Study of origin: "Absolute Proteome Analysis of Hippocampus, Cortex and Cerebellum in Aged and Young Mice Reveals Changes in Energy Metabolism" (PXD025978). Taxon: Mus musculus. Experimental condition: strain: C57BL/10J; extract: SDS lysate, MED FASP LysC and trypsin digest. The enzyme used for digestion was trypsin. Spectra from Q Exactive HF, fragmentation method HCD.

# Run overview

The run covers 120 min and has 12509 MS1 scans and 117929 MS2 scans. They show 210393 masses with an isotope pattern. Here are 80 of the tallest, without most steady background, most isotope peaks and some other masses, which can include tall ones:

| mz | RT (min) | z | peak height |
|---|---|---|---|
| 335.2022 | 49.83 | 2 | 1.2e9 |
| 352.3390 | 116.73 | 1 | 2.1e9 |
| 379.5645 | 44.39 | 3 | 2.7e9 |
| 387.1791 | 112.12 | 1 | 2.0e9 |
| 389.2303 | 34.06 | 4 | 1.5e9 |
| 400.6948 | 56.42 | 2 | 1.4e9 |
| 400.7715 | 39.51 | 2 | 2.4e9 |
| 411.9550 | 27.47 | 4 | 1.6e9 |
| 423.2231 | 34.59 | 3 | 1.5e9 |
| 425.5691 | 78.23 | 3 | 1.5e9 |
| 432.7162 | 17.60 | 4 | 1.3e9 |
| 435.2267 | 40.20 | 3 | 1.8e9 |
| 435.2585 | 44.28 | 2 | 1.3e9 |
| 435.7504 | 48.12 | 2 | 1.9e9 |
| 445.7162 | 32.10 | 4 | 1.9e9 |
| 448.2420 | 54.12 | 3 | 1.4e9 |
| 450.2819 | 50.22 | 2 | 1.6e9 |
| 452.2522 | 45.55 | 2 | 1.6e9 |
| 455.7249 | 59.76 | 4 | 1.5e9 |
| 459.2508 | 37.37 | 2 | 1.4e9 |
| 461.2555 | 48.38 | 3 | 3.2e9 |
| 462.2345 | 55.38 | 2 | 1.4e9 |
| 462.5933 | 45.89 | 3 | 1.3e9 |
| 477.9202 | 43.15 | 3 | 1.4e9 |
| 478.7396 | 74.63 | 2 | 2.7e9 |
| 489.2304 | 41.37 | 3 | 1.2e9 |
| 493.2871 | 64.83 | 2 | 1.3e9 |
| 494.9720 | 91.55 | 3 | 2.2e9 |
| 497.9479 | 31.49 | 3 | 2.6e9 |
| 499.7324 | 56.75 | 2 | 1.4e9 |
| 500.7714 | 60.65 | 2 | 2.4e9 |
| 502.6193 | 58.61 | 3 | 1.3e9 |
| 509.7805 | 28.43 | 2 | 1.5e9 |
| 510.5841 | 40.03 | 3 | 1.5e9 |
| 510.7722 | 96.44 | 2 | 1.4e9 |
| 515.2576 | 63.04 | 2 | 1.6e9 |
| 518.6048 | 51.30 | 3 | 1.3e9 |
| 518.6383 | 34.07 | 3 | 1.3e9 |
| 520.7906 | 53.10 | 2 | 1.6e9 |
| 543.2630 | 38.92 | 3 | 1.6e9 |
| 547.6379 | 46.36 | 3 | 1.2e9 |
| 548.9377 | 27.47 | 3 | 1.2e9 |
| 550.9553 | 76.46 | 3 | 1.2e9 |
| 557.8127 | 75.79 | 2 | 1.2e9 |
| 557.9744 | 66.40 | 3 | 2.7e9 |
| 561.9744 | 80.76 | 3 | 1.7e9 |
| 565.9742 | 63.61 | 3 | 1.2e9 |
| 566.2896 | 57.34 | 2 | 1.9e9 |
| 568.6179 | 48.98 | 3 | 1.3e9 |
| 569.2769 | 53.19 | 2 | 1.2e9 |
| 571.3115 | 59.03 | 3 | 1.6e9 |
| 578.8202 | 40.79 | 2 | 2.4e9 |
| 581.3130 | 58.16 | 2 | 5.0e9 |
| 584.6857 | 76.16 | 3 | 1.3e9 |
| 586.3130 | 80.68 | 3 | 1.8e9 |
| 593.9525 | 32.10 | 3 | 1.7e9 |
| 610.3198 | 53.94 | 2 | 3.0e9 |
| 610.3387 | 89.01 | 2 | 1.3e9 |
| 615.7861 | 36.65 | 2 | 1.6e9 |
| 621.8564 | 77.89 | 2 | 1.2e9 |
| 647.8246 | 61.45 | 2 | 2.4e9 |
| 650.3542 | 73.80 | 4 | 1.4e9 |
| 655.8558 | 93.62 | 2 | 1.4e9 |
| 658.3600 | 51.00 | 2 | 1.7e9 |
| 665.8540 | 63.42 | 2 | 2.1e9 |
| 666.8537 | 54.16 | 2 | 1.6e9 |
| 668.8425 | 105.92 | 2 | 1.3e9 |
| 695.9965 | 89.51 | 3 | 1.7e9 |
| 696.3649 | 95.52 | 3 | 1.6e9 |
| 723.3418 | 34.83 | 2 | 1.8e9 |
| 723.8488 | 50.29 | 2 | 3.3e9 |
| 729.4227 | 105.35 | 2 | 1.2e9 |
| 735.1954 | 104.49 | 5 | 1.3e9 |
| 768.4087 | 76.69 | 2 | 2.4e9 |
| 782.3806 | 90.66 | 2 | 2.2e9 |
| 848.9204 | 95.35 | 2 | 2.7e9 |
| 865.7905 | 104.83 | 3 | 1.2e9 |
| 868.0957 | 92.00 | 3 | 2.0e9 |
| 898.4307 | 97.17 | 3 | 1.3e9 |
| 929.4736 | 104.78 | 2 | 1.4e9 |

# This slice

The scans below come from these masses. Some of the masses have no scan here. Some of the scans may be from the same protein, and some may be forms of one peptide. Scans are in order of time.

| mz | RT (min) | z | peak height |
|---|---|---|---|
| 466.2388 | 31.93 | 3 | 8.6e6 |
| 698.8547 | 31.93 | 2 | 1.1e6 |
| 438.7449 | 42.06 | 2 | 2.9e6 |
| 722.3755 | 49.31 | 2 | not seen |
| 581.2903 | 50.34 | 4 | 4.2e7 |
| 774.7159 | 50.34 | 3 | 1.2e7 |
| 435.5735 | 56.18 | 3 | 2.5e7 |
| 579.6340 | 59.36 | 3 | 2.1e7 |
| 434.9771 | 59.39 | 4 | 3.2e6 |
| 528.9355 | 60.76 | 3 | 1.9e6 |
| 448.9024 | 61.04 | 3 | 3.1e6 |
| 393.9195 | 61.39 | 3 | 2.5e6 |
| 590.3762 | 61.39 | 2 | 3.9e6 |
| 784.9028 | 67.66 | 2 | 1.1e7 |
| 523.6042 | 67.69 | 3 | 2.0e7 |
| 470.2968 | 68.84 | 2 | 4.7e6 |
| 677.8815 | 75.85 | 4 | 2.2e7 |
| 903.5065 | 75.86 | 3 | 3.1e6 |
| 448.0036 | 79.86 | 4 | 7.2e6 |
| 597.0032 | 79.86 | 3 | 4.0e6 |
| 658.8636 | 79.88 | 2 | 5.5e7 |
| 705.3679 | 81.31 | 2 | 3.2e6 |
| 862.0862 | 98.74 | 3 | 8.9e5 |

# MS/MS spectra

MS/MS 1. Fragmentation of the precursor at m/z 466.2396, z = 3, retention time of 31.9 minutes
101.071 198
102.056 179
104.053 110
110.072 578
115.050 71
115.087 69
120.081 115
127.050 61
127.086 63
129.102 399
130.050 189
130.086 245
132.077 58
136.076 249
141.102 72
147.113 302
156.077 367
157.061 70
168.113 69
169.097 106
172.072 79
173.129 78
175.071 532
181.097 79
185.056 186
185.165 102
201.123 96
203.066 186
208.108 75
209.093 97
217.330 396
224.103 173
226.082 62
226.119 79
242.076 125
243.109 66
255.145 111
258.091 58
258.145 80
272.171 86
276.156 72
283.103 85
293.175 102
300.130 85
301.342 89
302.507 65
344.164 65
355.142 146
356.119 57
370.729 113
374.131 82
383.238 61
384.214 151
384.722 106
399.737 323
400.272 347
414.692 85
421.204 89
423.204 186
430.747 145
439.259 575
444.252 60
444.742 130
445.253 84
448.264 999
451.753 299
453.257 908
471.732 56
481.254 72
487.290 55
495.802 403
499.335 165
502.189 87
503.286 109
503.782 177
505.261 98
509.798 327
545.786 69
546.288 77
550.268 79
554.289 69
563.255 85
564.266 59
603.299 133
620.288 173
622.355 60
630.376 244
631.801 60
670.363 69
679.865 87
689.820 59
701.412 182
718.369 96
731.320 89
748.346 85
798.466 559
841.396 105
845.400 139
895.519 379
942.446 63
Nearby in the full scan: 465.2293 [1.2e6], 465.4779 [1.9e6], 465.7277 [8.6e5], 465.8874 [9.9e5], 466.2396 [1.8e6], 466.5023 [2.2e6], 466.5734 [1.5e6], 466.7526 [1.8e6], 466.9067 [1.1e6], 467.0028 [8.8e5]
Proposed peptide: DSGNQPPAMVPRK
How sure: confident, 99%
Not ruled out: nothing close
Source protein: Glutathione S-transferase kappa 1 (Gstk1, Q9DCM2)
Matched peaks: 101.071 = imm. Q | 104.053 = imm. M | 129.102 = y_1-18 | 130.086 = y_1-17 | 147.113 = y_1 | 175.071 = a_2 | 185.056 = b_2-18 | 203.066 = b_2 | 242.076 = b_3-18 | 300.130 = GNQ internal | 356.119 = b_4-18 | 374.131 = b_4 | 383.238 = y_3-17 | 399.737 = y_7(2+) | 448.264 = y_8(2+) | 499.335 = y_4 | 502.189 = b_5 | 503.782 = y_9-17(2+) | 630.376 = y_5 | 701.412 = y_6 | 798.466 = y_7 | 895.519 = y_8

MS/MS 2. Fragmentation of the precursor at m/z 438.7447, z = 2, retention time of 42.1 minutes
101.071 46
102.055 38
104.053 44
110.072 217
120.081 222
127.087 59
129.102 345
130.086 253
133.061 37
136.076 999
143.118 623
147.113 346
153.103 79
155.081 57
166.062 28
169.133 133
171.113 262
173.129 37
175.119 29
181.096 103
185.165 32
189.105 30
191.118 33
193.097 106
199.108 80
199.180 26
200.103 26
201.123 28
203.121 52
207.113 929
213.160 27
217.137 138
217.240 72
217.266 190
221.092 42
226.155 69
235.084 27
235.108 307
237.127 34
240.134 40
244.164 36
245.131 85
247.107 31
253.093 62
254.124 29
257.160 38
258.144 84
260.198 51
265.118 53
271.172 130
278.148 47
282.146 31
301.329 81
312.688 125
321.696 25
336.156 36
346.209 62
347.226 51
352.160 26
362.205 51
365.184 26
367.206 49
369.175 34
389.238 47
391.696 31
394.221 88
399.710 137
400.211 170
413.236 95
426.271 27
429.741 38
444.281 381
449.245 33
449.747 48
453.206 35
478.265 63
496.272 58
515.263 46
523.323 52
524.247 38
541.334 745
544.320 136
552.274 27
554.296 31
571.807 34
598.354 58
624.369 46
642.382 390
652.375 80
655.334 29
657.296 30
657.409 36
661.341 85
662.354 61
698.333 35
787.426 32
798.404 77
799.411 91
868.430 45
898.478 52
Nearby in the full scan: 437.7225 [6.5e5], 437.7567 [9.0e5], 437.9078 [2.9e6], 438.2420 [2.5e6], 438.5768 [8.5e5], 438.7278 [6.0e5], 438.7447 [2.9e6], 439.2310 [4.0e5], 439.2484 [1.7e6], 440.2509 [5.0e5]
Proposed peptide: AYTPPSLK
How sure: confident, 99%
Not ruled out: nothing close
Source protein: Protein phosphatase 1 regulatory subunit 1B (Ppp1r1b, Q60829)
Matched peaks: 129.102 = y_1-18 | 130.086 = y_1-17 | 136.076 = imm. Y | 147.113 = y_1 | 171.113 = TP-28 internal | 173.129 = SL-28 internal | 181.096 = TP-18 internal | 199.108 = TP internal | 201.123 = SL internal | 207.113 = a_2 | 235.108 = b_2 | 247.107 = YT-18 internal | 260.198 = y_2 | 265.118 = YT internal | 271.172 = y_5(2+) | 282.146 = PPS internal | 312.688 = y_6-18(2+) | 321.696 = y_6(2+) | 336.156 = b_3 | 347.226 = y_3 | 394.221 = y_7-18(2+) | 426.271 = y_4-18 | 429.741 = p-18(2+) | 444.281 = y_4 | 523.323 = y_5-18 | 541.334 = y_5 | 624.369 = y_6-18 | 642.382 = y_6 | 787.426 = y_7-18

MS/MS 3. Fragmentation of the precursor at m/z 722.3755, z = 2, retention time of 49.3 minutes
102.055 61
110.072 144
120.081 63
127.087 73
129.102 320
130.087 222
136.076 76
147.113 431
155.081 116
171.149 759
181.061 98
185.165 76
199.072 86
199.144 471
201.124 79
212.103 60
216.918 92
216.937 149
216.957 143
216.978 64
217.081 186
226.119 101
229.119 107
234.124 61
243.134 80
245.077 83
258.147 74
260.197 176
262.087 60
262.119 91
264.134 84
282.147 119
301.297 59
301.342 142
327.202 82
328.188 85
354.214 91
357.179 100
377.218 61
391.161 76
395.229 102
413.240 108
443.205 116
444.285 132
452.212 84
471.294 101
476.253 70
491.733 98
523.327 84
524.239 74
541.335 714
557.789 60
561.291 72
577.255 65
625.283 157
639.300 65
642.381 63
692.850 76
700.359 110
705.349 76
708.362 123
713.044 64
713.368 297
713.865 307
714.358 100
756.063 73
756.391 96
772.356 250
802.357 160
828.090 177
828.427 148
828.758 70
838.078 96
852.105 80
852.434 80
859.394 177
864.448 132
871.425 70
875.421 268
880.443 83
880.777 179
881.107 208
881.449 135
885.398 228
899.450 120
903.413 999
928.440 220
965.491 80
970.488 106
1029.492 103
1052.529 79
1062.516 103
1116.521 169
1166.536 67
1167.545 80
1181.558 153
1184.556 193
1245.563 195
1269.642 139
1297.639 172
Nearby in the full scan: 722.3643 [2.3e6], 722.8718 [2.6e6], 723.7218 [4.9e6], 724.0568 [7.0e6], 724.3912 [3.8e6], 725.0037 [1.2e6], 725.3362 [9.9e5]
Against scan 2, this peptide measures about 567.26 Da heavier. Shared peaks include that scan's y_1, y_2, y_4, y_5 and y_6. Moved by the same mass: scan 2's b_2 to 802.357 (b_7 here), b_3 to 903.413 (b_8 here).
Proposed peptide: RPNPCAYTPPSLK
How sure: confident, 99%
Not ruled out: nothing close
Source protein: Protein phosphatase 1 regulatory subunit 1B (Ppp1r1b, Q60829)
Matched peaks: 129.102 = y_1-18 | 130.087 = y_1-17 | 136.076 = imm. Y | 147.113 = y_1 | 260.197 = y_2 | 264.134 = PPS-18 internal | 282.147 = PPS internal | 395.229 = PPSL internal | 443.205 = b_8-18(2+) | 444.285 = y_4 | 452.212 = b_8(2+) | 491.733 = b_9-18(2+) | 523.327 = y_5-18 | 541.335 = y_5 | 639.300 = b_6 | 642.381 = y_6 | 713.368 = p-18(2+) | 713.865 = p-17(2+) | 802.357 = b_7 | 875.421 = a_8 | 885.398 = b_8-18 | 903.413 = b_8 | 1166.536 = b_11-18 | 1167.545 = b_11-18 13C | 1184.556 = b_11 | 1269.642 = y_12-18 | 1297.639 = b_12

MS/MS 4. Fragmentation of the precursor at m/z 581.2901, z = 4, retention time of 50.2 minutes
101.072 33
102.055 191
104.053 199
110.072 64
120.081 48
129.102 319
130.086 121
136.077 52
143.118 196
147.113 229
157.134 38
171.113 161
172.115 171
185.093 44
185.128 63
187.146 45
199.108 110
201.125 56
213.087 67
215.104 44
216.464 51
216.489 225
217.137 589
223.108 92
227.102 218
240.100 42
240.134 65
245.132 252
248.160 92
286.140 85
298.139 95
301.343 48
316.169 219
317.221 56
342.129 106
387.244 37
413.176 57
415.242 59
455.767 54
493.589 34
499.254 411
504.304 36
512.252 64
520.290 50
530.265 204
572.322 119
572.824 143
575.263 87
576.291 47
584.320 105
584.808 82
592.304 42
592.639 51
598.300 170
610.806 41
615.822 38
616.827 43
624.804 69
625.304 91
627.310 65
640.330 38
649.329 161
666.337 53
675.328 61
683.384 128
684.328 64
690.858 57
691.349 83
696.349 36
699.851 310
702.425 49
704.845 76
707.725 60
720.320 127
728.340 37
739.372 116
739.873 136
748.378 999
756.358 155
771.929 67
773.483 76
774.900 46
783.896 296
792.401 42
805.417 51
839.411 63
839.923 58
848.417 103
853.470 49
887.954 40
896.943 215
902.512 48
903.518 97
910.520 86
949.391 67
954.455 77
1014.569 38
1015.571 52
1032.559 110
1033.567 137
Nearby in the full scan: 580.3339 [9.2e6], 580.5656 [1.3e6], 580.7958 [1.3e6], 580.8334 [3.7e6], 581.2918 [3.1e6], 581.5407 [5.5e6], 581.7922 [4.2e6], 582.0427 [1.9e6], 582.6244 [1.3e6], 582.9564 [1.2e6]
Proposed peptide: MLAVDPEAPTEEEHAQRAVTK
How sure: confident, 99%
Not ruled out: nothing close
Source protein: Inositol-trisphosphate 3-kinase A (Itpka, Q8R071)
Matched peaks: 101.072 = imm. Q | 102.055 = imm. E | 104.053 = imm. M | 110.072 = imm. H | 129.102 = y_1-18 | 130.086 = y_1-17 | 143.118 = AV-28 internal | 147.113 = y_1 | 157.134 = LA-28 internal | 171.113 = AV internal | 185.093 = DP-28 internal | 185.128 = LA internal | 199.108 = PT internal | 201.125 = y_4-17(2+) | 213.087 = DP internal | 215.104 = VD internal | 217.137 = a_2 | 227.102 = PE internal | 245.132 = b_2 | 248.160 = y_2 | 286.140 = AVD internal | 298.139 = PEA internal | 316.169 = b_3 | 342.129 = DPE internal | 387.244 = a_4 | 415.242 = b_4 | 455.767 = y_8(2+) | 499.254 = y_13(3+) | 512.252 = b_5-18 | 520.290 = y_9(2+) | 530.265 = b_5 | 576.291 = y_10-17(2+) | 584.808 = y_10(2+) | 598.300 = y_16(3+) | 627.310 = b_6 | 640.330 = y_11-18(2+) | 649.329 = y_11(2+) | 699.851 = y_12(2+) | 702.425 = y_6 | 739.372 = y_13-18(2+) | 739.873 = y_13-17(2+) | 748.378 = y_13(2+) | 756.358 = b_7 | 774.900 = y_14-18(2+) | 783.896 = y_14(2+) | 839.411 = y_15-18(2+) | 848.417 = y_15(2+) | 896.943 = y_16(2+) | 910.520 = y_8 | 954.455 = y_17(2+)

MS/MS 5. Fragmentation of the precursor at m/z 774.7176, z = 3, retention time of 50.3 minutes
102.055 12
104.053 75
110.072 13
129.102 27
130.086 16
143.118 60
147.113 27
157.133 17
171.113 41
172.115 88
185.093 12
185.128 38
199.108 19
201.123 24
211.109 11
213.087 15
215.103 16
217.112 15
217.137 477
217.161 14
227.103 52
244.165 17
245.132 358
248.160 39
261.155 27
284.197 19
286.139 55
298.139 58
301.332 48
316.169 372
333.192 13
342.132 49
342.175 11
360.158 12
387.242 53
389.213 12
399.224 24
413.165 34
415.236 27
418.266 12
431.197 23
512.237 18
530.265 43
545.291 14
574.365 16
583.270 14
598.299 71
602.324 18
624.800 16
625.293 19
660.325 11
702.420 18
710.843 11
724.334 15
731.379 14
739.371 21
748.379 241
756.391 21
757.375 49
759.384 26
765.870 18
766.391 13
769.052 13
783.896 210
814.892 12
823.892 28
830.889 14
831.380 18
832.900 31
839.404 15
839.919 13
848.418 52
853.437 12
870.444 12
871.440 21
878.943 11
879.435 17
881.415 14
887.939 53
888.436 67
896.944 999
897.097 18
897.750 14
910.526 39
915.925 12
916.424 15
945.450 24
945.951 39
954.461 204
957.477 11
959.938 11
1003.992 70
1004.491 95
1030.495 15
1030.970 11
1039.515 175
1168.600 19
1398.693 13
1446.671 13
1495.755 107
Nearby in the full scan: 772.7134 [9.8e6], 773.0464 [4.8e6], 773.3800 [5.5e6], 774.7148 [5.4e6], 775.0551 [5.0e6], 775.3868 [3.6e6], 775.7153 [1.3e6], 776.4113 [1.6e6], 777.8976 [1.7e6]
Same neutral mass as scan 4, at another charge and at about the same time. Recurring here: scan 4's y_2, y_6, y_8, y_13(2+), y_14(2+), y_15(2+), y_16(2+) and y_17(2+).
Proposed peptide: MLAVDPEAPTEEEHAQRAVTK
How sure: confident, 99%
Not ruled out: nothing close
Source protein: Inositol-trisphosphate 3-kinase A (Itpka, Q8R071)
Matched peaks: 102.055 = imm. E | 104.053 = imm. M | 110.072 = imm. H | 129.102 = y_1-18 | 130.086 = y_1-17 | 143.118 = AV-28 internal | 147.113 = y_1 | 157.133 = LA-28 internal | 171.113 = AV internal | 185.093 = DP-28 internal | 185.128 = LA internal | 199.108 = PT internal | 201.123 = y_4-17(2+) | 213.087 = DP internal | 215.103 = VD internal | 217.137 = a_2 | 227.103 = PE internal | 245.132 = b_2 | 248.160 = y_2 | 284.197 = LAV internal | 286.139 = AVD internal | 298.139 = PEA internal | 316.169 = b_3 | 342.132 = DPE internal | 387.242 = a_4 | 399.224 = LAVD internal | 413.165 = DPEA internal | 415.236 = b_4 | 418.266 = y_4 | 530.265 = b_5 | 574.365 = y_5 | 702.420 = y_6 | 739.371 = y_13-18(2+) | 748.379 = y_13(2+) | 783.896 = y_14(2+) | 848.418 = y_15(2+) | 887.939 = y_16-18(2+) | 888.436 = y_16-17(2+) | 896.944 = y_16(2+) | 910.526 = y_8 | 945.450 = y_17-18(2+) | 945.951 = y_17-17(2+) | 954.461 = y_17(2+) | 1003.992 = y_18(2+) | 1004.491 = y_18(2+) 13C | 1030.495 = y_19-18(2+) | 1039.515 = y_19(2+) | 1168.600 = y_10 | 1398.693 = y_12 | 1495.755 = y_13

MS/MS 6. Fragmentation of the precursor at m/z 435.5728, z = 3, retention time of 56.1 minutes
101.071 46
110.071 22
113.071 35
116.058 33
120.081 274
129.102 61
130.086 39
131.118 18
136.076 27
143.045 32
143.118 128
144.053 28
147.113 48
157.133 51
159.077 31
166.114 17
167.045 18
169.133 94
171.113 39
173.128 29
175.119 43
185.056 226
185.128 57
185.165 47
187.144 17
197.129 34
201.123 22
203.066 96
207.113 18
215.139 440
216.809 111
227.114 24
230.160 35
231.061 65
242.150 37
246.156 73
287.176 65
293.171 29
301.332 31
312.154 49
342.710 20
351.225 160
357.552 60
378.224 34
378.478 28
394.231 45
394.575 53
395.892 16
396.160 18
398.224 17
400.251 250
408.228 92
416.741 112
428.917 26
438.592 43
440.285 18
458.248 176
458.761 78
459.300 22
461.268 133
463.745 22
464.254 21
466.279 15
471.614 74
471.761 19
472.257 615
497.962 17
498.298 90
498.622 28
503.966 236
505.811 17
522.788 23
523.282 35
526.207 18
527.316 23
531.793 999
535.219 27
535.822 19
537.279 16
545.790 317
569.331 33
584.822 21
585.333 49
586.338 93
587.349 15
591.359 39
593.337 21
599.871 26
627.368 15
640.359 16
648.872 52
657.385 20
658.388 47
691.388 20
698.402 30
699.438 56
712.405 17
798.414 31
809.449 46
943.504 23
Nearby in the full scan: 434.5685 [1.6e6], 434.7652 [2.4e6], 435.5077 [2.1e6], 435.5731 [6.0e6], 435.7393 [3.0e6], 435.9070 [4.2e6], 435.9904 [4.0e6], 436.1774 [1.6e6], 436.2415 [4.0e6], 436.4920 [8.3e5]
Proposed peptide: LEAMTRIQTNK
How sure: possible, 50%
Not ruled out: nothing close
Source protein: GA-binding protein subunit beta-1 (Gabpb1, Q00420), if the peptide is right
Matched peaks: 101.071 = imm. Q | 129.102 = y_1-18 | 130.086 = y_1-17 | 147.113 = y_1 | 215.139 = a_2 | 293.171 = y_5-18(2+) | 408.228 = b_7(2+) | 463.745 = b_8-17(2+) | 472.257 = b_8(2+) | 522.788 = b_9(2+) | 523.282 = y_9-17(2+) | 531.793 = y_9(2+) | 585.333 = y_5-18 | 798.414 = b_7-17 | 943.504 = b_8

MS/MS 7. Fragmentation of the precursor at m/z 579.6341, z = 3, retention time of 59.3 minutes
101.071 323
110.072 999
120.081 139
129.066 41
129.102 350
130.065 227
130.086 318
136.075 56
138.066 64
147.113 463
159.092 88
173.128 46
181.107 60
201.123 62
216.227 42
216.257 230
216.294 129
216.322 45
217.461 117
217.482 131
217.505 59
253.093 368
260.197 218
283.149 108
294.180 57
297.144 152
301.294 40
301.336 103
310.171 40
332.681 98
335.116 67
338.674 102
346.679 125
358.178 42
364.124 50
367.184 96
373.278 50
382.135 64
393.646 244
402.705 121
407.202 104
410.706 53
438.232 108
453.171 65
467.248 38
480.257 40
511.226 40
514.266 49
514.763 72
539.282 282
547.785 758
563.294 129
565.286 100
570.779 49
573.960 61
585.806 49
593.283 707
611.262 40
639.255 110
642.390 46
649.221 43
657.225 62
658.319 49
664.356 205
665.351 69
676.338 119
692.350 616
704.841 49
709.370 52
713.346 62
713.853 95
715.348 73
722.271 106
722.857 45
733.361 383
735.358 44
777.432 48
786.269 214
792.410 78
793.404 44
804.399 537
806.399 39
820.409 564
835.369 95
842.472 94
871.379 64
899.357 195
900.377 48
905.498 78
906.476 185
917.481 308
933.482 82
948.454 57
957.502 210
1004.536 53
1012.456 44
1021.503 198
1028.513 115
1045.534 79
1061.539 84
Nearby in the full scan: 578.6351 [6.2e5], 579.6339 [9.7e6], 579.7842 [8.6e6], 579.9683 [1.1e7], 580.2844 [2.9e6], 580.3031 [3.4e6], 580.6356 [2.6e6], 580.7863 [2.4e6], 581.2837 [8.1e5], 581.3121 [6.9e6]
Proposed peptide: RYSWVQLAGHTGSFK
How sure: confident, 99%
Not ruled out: nothing close
Source protein: Inositol-trisphosphate 3-kinase A (Itpka, Q8R071)
Matched peaks: 101.071 = imm. Q | 110.072 = imm. H | 120.081 = imm. F | 129.066 = AG internal | 129.102 = y_1-18 | 130.086 = y_1-17 | 136.075 = imm. Y | 147.113 = y_1 | 159.092 = imm. W | 294.180 = y_2 | 297.144 = b_4(2+) | 338.674 = y_6(2+) | 346.679 = b_5(2+) | 358.178 = y_7-18(2+) | 367.184 = y_7(2+) | 402.705 = y_8(2+) | 407.202 = b_3 | 410.706 = b_6(2+) | 438.232 = y_4 | 467.248 = b_7(2+) | 514.266 = y_10-18(2+) | 514.763 = y_10-17(2+) | 539.282 = y_5 | 565.286 = a_4 | 573.960 = p-17(3+) | 593.283 = b_4 | 664.356 = a_5 | 676.338 = y_6 | 692.350 = b_5 | 709.370 = y_13(2+) | 713.346 = b_13-18(2+) | 713.853 = b_13-17(2+) | 715.348 = y_7-18 | 733.361 = y_7 | 792.410 = a_6 | 804.399 = y_8 | 820.409 = b_6 | 905.498 = a_7 | 917.481 = y_9 | 933.482 = b_7 | 1004.536 = b_8 | 1028.513 = y_10-17 | 1045.534 = y_10 | 1061.539 = b_9
Likely also present: HDEAWM[+15.9949]ILK, 2+, precursor 579.78. Ions: 253.093 = b_2 | 260.197 = y_2 | 373.278 = y_3 | 382.135 = b_3 | 453.171 = b_4 | 639.255 = b_5 | 777.432 = y_6 | 906.476 = y_7 | 1012.456 = b_8 | 1021.503 = y_8

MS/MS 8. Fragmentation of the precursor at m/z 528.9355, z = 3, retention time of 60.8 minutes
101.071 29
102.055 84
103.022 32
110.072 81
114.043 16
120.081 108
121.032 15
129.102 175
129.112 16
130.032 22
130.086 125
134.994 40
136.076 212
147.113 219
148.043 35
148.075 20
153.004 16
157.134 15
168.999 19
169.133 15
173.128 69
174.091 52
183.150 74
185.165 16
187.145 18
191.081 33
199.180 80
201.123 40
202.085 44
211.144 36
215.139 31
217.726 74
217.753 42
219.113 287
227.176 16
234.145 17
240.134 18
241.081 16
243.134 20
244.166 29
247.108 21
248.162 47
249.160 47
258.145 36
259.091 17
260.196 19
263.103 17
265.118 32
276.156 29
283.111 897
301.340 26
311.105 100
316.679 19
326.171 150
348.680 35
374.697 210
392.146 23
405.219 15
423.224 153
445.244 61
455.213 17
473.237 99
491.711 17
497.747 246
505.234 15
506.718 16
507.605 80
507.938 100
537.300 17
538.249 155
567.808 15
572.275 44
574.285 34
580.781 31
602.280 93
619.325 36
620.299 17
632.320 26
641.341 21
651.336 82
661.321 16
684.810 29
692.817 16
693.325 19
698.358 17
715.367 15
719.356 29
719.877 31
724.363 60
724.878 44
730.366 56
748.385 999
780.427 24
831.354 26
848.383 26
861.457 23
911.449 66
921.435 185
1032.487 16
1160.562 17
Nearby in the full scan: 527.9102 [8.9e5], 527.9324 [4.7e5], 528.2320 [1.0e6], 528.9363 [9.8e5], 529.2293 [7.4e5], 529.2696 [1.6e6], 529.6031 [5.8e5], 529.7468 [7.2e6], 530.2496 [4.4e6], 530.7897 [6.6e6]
Proposed peptide: M[+15.9949]GVRTYLEEELTK
How sure: confident, 99%
Not ruled out: nothing close
Source protein: Inositol-trisphosphate 3-kinase A (Itpka, Q8R071)
Matched peaks: 102.055 = imm. E | 129.102 = y_1-18 | 129.112 = imm. R | 130.086 = y_1-17 | 136.076 = imm. Y | 147.113 = y_1 | 240.134 = b_3-64 | 248.162 = y_2 | 374.697 = y_6(2+) | 507.605 = p-64(3+) | 507.938 = p-64(3+) 13C | 619.325 = y_5 | 641.341 = y_10(2+) | 730.366 = y_6-18 | 748.385 = y_6 | 861.457 = y_7 | 1160.562 = b_10-64
Likely also present: M[+15.9949]YPIDFEK, 2+, precursor 529.75. Ions: 276.156 = y_2 | 311.105 = b_2 | 423.224 = y_3 | 538.249 = y_4 | 651.336 = y_5 | 911.449 = y_7

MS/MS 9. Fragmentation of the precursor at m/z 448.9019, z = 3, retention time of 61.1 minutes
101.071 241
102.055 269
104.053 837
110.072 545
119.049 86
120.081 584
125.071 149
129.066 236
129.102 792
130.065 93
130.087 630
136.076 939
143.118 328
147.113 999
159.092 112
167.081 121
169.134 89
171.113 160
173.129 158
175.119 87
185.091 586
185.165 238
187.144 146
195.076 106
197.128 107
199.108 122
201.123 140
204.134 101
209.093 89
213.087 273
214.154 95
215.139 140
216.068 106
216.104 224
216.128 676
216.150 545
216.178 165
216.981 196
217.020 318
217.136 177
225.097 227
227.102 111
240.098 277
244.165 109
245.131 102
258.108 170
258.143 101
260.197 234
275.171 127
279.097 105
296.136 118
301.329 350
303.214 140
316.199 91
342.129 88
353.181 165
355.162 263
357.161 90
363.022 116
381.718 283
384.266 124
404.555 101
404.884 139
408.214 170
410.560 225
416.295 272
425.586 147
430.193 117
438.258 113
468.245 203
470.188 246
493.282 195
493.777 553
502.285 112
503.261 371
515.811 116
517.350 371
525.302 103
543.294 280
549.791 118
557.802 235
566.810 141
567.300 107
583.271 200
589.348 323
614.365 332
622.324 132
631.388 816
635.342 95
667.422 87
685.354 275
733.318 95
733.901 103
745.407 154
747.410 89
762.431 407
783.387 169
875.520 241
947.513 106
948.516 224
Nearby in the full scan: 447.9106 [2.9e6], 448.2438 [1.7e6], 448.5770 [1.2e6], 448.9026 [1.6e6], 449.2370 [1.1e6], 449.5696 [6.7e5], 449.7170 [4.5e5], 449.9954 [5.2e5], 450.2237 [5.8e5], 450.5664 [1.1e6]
Proposed peptide: DPEQLMNTLRK
How sure: confident, 99%
Not ruled out: nothing close
Source protein: DNA-directed RNA polymerase II subunit RPB2 (Polr2b, Q8CFI7)
Matched peaks: 101.071 = imm. Q | 102.055 = imm. E | 104.053 = imm. M | 129.102 = y_1-18 | 130.087 = y_1-17 | 147.113 = y_1 | 185.091 = a_2 | 195.076 = b_2-18 | 213.087 = b_2 | 303.214 = y_2 | 316.199 = y_5(2+) | 342.129 = b_3 | 355.162 = PEQ internal | 381.718 = y_6(2+) | 410.560 = y_10(3+) | 416.295 = y_3 | 438.258 = y_7(2+) | 468.245 = PEQL internal | 470.188 = b_4 | 493.282 = y_8-18(2+) | 493.777 = y_8-17(2+) | 502.285 = y_8(2+) | 517.350 = y_4 | 557.802 = y_9-18(2+) | 566.810 = y_9(2+) | 583.271 = b_5 | 614.365 = y_5-17 | 631.388 = y_5 | 745.407 = y_6-17 | 762.431 = y_6 | 875.520 = y_7

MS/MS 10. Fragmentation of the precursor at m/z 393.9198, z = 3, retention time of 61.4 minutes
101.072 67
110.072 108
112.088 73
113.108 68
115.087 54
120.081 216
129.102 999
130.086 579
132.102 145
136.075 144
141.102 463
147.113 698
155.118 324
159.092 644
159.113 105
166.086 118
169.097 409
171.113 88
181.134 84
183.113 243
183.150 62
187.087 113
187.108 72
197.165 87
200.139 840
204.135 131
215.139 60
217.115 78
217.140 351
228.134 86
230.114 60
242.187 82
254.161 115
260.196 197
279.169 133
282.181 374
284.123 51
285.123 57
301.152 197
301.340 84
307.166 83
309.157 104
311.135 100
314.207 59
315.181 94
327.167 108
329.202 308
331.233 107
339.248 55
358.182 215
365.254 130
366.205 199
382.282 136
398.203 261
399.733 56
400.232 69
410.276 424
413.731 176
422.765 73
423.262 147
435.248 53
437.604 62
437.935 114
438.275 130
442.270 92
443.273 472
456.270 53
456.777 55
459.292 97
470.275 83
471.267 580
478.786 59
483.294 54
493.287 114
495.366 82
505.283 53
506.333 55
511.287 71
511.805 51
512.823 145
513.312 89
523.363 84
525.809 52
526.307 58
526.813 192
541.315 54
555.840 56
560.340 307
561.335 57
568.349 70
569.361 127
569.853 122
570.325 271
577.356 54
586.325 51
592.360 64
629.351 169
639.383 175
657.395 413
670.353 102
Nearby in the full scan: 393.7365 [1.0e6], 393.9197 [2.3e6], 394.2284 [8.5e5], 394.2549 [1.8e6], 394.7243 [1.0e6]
Proposed peptide: KLPALPTQALK
How sure: confident, 99%
Not ruled out: nothing close
Source protein: FERM domain-containing protein 4A (Frmd4a, Q8BIE6)
Matched peaks: 101.072 = imm. Q | 129.102 = y_1-18 | 130.086 = y_1-17 | 147.113 = y_1 | 242.187 = b_2 | 260.196 = y_2 | 282.181 = LPA internal | 301.152 = TQA internal | 309.157 = PTQ-18 internal | 314.207 = y_3-17 | 327.167 = PTQ internal | 329.202 = y_6(2+) | 331.233 = y_3 | 382.282 = a_4 | 398.203 = PTQA internal | 410.276 = b_4 | 442.270 = y_4-17 | 459.292 = y_4 | 495.366 = a_5 | 506.333 = b_5-17 | 511.287 = PTQAL internal | 523.363 = b_5 | 560.340 = y_5 | 639.383 = y_6-18 | 657.395 = y_6

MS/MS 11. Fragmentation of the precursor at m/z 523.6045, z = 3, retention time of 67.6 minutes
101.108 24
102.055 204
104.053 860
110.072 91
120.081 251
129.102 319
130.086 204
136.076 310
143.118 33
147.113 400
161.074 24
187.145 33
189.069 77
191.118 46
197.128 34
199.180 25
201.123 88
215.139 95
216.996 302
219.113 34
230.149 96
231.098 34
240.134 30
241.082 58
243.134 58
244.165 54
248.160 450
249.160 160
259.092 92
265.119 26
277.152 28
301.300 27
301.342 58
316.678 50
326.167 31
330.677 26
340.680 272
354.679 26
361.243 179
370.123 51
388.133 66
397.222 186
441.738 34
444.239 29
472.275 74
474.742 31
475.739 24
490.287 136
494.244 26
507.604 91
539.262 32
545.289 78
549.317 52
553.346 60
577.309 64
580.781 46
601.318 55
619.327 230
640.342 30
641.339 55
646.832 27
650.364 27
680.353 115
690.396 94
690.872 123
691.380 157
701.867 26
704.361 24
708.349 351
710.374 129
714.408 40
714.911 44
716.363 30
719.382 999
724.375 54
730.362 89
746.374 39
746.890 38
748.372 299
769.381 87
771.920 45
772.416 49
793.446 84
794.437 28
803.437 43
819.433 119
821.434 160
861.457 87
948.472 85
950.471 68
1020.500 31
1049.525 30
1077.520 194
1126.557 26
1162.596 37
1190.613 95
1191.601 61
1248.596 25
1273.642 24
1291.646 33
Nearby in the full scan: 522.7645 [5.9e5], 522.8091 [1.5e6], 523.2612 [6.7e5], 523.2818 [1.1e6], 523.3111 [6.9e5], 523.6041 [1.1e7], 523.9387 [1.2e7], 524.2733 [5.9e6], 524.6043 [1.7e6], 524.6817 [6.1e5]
Relative to scan 8, the neutral mass is about 15.99 Da lighter. Shared peaks include scan 8's y_1, y_2, y_5, y_6, y_7 and y_10(2+).
Proposed peptide: MGVRTYLEEELTK
How sure: confident, 99%
Not ruled out: nothing close
Source protein: Inositol-trisphosphate 3-kinase A (Itpka, Q8R071)
Matched peaks: 101.108 = imm. K | 102.055 = imm. E | 104.053 = imm. M | 129.102 = y_1-18 | 130.086 = y_1-17 | 136.076 = imm. Y | 147.113 = y_1 | 161.074 = a_2 | 187.145 = LT-28 internal | 189.069 = b_2 | 197.128 = LT-18 internal | 215.139 = LT internal | 230.149 = y_2-18 | 231.098 = EE-28 internal | 241.082 = EE-18 internal | 243.134 = LE internal | 248.160 = y_2 | 259.092 = EE internal | 265.119 = TY internal | 354.679 = b_6(2+) | 361.243 = y_3 | 370.123 = EEE-18 internal | 388.133 = EEE internal | 444.239 = b_4 | 472.275 = y_4-18 | 475.739 = b_8(2+) | 490.287 = y_4 | 545.289 = b_5 | 601.318 = y_5-18 | 619.327 = y_5 | 641.339 = y_10(2+) | 680.353 = a_6 | 690.872 = y_11(2+) | 691.380 = y_11(2+) 13C | 708.349 = b_6 | 710.374 = y_12-18(2+) | 719.382 = y_12(2+) | 730.362 = y_6-18 | 748.372 = y_6 | 821.434 = b_7 | 861.457 = y_7 | 950.471 = b_8

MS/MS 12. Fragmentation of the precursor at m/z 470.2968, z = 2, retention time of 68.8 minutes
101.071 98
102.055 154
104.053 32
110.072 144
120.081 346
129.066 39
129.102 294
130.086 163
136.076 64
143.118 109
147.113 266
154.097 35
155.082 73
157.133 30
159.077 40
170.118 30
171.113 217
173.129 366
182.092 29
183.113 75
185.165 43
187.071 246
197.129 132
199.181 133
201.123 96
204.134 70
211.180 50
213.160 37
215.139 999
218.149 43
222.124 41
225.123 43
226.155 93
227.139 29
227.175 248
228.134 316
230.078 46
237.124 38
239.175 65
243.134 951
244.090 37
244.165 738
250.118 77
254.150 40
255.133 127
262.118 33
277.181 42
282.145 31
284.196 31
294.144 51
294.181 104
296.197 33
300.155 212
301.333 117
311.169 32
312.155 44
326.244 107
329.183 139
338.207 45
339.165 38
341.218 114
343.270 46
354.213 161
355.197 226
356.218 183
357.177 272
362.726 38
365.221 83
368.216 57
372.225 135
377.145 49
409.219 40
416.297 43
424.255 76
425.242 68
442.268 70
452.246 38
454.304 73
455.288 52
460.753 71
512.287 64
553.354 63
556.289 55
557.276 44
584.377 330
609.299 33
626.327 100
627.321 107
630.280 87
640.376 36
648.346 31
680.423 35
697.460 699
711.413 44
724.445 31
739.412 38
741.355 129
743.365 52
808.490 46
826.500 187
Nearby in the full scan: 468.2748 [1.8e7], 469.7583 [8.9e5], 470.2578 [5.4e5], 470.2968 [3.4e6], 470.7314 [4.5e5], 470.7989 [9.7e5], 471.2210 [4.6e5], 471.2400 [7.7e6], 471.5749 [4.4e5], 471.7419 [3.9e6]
Proposed peptide: LELLVQPK
How sure: confident, 99%
Not ruled out: nothing close
Source protein: FERM domain-containing protein 4A (Frmd4a, Q8BIE6) (or a close relative)
Matched peaks: 101.071 = imm. Q | 102.055 = imm. E | 129.102 = y_1-18 | 130.086 = y_1-17 | 147.113 = y_1 | 185.165 = LV-28 internal | 199.181 = LL-28 internal | 213.160 = LV internal | 215.139 = a_2 | 225.123 = b_2-18 | 226.155 = y_2-18 | 227.139 = y_2-17 | 227.175 = LL internal | 228.134 = VQ internal | 243.134 = b_2 | 244.165 = y_2 | 326.244 = LLV internal | 338.207 = b_3-18 | 341.218 = LVQ internal | 354.213 = y_3-18 | 355.197 = y_3-17 | 356.218 = b_3 | 372.225 = y_3 | 454.304 = LLVQ internal | 455.288 = ELLV internal | 584.377 = y_5 | 697.460 = y_6 | 808.490 = y_7-18 | 826.500 = y_7

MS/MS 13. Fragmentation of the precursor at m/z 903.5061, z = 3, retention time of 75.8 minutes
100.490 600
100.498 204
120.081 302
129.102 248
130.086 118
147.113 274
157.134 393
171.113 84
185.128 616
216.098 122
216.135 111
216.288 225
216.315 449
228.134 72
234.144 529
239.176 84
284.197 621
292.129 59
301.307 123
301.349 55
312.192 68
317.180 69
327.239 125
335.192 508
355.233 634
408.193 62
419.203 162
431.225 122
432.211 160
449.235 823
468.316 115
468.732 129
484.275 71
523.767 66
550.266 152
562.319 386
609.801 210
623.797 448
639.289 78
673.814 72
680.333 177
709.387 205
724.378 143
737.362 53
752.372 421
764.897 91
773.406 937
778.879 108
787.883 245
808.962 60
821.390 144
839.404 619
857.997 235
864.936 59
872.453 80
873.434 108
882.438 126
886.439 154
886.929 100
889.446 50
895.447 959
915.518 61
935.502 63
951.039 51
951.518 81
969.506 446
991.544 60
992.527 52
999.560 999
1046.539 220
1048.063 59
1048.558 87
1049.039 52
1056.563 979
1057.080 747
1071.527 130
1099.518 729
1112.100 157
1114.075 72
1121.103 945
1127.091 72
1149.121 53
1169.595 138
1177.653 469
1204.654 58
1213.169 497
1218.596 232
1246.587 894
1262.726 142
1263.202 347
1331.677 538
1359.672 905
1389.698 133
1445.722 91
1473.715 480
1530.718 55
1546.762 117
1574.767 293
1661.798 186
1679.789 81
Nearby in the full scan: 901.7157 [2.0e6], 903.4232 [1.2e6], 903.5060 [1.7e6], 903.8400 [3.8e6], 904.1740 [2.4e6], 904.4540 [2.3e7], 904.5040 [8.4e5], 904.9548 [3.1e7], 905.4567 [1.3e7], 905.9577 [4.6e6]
Proposed peptide: AIVAIENPADVSVISSRNTGQRAVLK
How sure: probable, 90%
Not ruled out: nothing close
Source protein: Small ribosomal subunit protein uS2 (Rpsa, P14206)
Matched peaks: 129.102 = y_1-18 | 130.086 = y_1-17 | 147.113 = y_1 | 157.134 = a_2 | 185.128 = b_2 | 284.197 = b_3 | 327.239 = a_4 | 355.233 = b_4 | 468.316 = b_5 | 857.997 = y_16(2+) | 915.518 = y_17(2+) | 951.039 = y_18(2+) | 969.506 = b_19(2+) | 999.560 = y_19(2+) | 1048.063 = y_20-17(2+) | 1048.558 = y_20-17(2+) 13C | 1056.563 = y_20(2+) | 1112.100 = y_21-18(2+) | 1121.103 = y_21(2+) | 1177.653 = y_22(2+) | 1204.654 = y_23-17(2+) | 1213.169 = y_23(2+)
Likely also present: FDRGYISPYFINTSK, 2+, precursor 904.45. Ions: 234.144 = y_2 | 335.192 = y_3 | 419.203 = b_3 | 449.235 = y_4 | 562.319 = y_5 | 639.289 = b_5 | 709.387 = y_6 | 752.372 = b_6 | 839.404 = b_7 | 872.453 = y_7 | 1099.518 = b_9 | 1246.587 = b_10 | 1359.672 = b_11 | 1389.698 = y_12 | 1473.715 = b_12 | 1574.767 = b_13 | 1661.798 = b_14

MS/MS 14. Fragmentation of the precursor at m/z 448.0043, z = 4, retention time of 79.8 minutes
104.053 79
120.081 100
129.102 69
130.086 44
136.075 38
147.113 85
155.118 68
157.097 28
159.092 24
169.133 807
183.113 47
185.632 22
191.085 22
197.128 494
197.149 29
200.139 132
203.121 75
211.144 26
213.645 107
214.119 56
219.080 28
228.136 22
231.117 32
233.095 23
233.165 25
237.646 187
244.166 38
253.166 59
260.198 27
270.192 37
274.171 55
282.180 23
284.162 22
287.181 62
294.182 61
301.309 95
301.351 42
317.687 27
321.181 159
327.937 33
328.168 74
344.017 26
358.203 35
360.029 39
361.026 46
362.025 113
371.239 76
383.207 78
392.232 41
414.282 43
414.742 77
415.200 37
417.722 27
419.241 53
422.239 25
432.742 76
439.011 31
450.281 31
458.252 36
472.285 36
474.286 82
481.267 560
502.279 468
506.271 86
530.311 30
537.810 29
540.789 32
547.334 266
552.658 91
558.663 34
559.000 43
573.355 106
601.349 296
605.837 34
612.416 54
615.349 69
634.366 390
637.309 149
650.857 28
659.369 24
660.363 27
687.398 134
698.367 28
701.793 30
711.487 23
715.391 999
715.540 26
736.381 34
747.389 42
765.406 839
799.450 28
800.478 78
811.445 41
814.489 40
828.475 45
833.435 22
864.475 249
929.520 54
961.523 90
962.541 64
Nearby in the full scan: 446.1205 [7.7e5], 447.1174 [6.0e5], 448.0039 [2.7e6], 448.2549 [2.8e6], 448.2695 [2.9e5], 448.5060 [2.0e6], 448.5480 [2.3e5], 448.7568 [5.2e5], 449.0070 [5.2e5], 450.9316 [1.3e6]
Proposed peptide: IRTMVNLPVMSPFRK
How sure: confident, 99%
Not ruled out: nothing close
Source protein: Inositol-trisphosphate 3-kinase A (Itpka, Q8R071)
Matched peaks: 104.053 = imm. M | 120.081 = imm. F | 129.102 = y_1-18 | 130.086 = y_1-17 | 147.113 = y_1 | 169.133 = PV-28 internal | 191.085 = MS-28 internal | 197.128 = PV internal | 200.139 = NL-28 internal | 203.121 = MV-28 internal | 211.144 = LP internal | 214.119 = VN internal | 219.080 = MS internal | 228.136 = NL internal | 231.117 = MV internal | 233.095 = TM internal | 253.166 = b_2-17 | 270.192 = b_2 | 274.171 = y_4(2+) | 317.687 = y_5(2+) | 321.181 = y_8(3+) | 328.168 = PVM internal | 358.203 = b_6(2+) | 371.239 = b_3 | 383.207 = y_6(2+) | 414.742 = b_7(2+) | 415.200 = PVMS internal | 432.742 = y_7(2+) | 450.281 = y_3 | 474.286 = a_4 | 481.267 = y_8(2+) | 502.279 = b_4 | 530.311 = y_4-17 | 537.810 = y_9(2+) | 547.334 = y_4 | 573.355 = a_5 | 601.349 = b_5 | 634.366 = y_5 | 687.398 = a_6 | 698.367 = b_6-17 | 715.391 = b_6 | 747.389 = y_6-18 | 765.406 = y_6 | 800.478 = a_7 | 811.445 = b_7-17 | 828.475 = b_7 | 864.475 = y_7 | 961.523 = y_8

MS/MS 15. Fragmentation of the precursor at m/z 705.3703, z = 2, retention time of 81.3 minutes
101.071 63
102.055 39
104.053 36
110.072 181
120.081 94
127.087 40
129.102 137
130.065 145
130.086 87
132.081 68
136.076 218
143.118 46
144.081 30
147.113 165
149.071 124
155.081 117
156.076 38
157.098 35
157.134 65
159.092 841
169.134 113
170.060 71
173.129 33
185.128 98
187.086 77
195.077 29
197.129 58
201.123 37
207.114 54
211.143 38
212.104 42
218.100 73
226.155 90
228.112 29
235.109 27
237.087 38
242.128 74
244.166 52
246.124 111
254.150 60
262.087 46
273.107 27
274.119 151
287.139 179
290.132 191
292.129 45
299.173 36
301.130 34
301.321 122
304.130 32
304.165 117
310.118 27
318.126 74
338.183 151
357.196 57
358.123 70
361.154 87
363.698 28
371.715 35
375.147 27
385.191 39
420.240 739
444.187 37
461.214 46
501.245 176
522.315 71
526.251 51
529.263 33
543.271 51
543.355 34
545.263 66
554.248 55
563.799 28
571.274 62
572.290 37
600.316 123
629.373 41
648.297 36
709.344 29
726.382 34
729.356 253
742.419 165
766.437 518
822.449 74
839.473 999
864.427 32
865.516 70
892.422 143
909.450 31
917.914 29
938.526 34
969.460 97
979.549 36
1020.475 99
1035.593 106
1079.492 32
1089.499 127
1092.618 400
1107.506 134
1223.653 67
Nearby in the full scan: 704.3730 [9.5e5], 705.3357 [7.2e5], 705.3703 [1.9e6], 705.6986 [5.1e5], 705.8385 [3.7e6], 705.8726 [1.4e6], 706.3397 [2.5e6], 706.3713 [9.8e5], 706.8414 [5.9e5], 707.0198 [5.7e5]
Proposed peptide: WMGPVPPTANARL
How sure: confident, 99%
Not ruled out: nothing close
Source protein: Glutathione S-transferase kappa 1 (Gstk1, Q9DCM2)
Matched peaks: 104.053 = imm. M | 159.092 = imm. W | 254.150 = GPV internal | 290.132 = a_2 | 318.126 = b_2 | 371.715 = y_7(2+) | 375.147 = b_3 | 385.191 = MGPV internal | 420.240 = y_8(2+) | 543.271 = a_5 | 571.274 = b_5 | 742.419 = y_7 | 822.449 = y_8-17 | 839.473 = y_8 | 1035.593 = y_10 | 1092.618 = y_11 | 1223.653 = y_12
Likely also present: SLHYVEYQSWV, 2+, precursor 705.84. Ions: 201.123 = b_2 | 304.165 = y_2 | 338.183 = b_3 | 501.245 = b_4 | 600.316 = b_5 | 729.356 = b_6 | 892.422 = b_7 | 1020.475 = b_8 | 1107.506 = b_9

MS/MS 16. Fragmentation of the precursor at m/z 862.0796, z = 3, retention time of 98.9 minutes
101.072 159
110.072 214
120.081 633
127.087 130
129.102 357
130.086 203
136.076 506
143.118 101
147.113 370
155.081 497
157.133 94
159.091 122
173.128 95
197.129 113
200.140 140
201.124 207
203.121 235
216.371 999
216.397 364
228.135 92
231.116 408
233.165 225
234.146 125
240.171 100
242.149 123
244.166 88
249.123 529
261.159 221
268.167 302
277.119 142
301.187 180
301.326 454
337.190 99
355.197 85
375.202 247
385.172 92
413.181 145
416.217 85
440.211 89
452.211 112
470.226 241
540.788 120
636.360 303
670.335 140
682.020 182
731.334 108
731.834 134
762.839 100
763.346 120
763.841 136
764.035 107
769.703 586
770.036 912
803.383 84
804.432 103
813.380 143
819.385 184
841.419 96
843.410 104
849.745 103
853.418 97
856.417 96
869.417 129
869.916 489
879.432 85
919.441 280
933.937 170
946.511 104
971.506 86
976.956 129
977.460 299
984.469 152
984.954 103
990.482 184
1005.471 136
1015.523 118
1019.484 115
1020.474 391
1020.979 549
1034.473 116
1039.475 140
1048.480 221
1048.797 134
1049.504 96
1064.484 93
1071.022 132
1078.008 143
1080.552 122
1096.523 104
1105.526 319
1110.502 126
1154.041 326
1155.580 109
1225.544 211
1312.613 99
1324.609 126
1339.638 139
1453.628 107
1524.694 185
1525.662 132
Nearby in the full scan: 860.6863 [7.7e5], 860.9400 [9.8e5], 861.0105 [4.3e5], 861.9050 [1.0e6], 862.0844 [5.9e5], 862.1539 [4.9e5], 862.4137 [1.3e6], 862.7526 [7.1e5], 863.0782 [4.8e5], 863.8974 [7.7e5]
Proposed peptide: EFPGLSDVTIAEVDCTAERNVCSK isolated at M+1
How sure: probable, 90%
Not ruled out: nothing close
Source protein: Thioredoxin domain-containing protein 5 (Txndc5, Q91W90)
Matched peaks: 120.081 = imm. F | 129.102 = y_1-18 | 130.086 = y_1-17 | 147.113 = y_1 | 234.146 = y_2 | 249.123 = a_2 | 268.167 = PGL internal | 277.119 = b_2 | 355.197 = PGLS internal | 413.181 = b_4-18 | 470.226 = PGLSD internal | 762.839 = y_14(2+) | 763.346 = y_14(2+) 13C | 763.841 = y_14(2+) 13C2 | 769.703 = y_22(3+) | 770.036 = y_22(3+) 13C | 819.385 = y_15(2+) | 869.916 = y_16(2+) | 919.441 = y_17(2+) | 976.956 = y_18(2+) | 977.460 = y_18(2+) 13C | 990.482 = y_9-17 | 1020.474 = y_19(2+) | 1020.979 = y_19(2+) 13C | 1096.523 = y_21-18(2+) | 1105.526 = y_21(2+) | 1110.502 = y_10 | 1154.041 = y_22(2+) | 1225.544 = y_11 | 1324.609 = y_12 | 1453.628 = y_13 | 1524.694 = y_14

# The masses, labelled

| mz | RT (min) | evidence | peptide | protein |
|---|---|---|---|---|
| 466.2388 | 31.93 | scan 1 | DSGNQPPAMVPRK | Gstk1 |
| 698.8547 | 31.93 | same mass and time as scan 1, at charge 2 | DSGNQPPAMVPRK | Gstk1 |
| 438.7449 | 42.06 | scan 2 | AYTPPSLK | Ppp1r1b |
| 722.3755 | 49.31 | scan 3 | RPNPCAYTPPSLK | Ppp1r1b |
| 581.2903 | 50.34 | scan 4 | MLAVDPEAPTEEEHAQRAVTK | Itpka |
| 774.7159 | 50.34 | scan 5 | MLAVDPEAPTEEEHAQRAVTK | Itpka |
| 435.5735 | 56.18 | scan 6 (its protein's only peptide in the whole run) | LEAMTRIQTNK (uncertain) | Gabpb1, if the peptide is right (rests on one peptide) |
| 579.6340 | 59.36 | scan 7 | RYSWVQLAGHTGSFK | Itpka |
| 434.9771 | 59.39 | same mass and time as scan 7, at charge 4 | RYSWVQLAGHTGSFK | Itpka |
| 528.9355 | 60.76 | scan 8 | M[+15.9949]GVRTYLEEELTK | Itpka |
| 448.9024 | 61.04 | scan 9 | DPEQLMNTLRK | Polr2b |
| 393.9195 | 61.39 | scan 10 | KLPALPTQALK | Frmd4a |
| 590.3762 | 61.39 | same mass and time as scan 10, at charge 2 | KLPALPTQALK | Frmd4a |
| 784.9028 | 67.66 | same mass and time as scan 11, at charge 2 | MGVRTYLEEELTK | Itpka |
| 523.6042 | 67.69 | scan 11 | MGVRTYLEEELTK | Itpka |
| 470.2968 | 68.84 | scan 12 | LELLVQPK | Frmd4a (or a close relative) |
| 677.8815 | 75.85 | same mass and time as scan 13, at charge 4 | AIVAIENPADVSVISSRNTGQRAVLK | Rpsa |
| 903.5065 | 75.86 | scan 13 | AIVAIENPADVSVISSRNTGQRAVLK | Rpsa |
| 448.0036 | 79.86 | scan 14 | IRTMVNLPVMSPFRK | Itpka |
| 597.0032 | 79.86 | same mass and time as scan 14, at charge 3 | IRTMVNLPVMSPFRK | Itpka |
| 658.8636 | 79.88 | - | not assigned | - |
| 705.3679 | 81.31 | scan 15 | WMGPVPPTANARL | Gstk1 |
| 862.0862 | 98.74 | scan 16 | EFPGLSDVTIAEVDCTAERNVCSK isolated at M+1 | Txndc5 |

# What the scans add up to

- Scans 1 and 15: 2 peptides of Glutathione S-transferase kappa 1 (Gstk1, Q9DCM2). These scans cover residues 50-62 and 214-226 of its 226 residues.
- Scans 2 and 3: 2 peptides of Protein phosphatase 1 regulatory subunit 1B (Ppp1r1b, Q60829). These scans cover residues 68-80 of its 194 residues.
- Scans 4, 5, 7, 8, 11 and 14: 4 peptides of Inositol-trisphosphate 3-kinase A (Itpka, Q8R071). These scans cover residues 168-197, 263-275 and 290-310 of its 459 residues.
- Scans 10 and 12: 2 peptides of FERM domain-containing protein 4A (Frmd4a, Q8BIE6). These scans cover residues 17-24 and 150-160 of its 1020 residues. 1 of the peptides could also come from a close relative.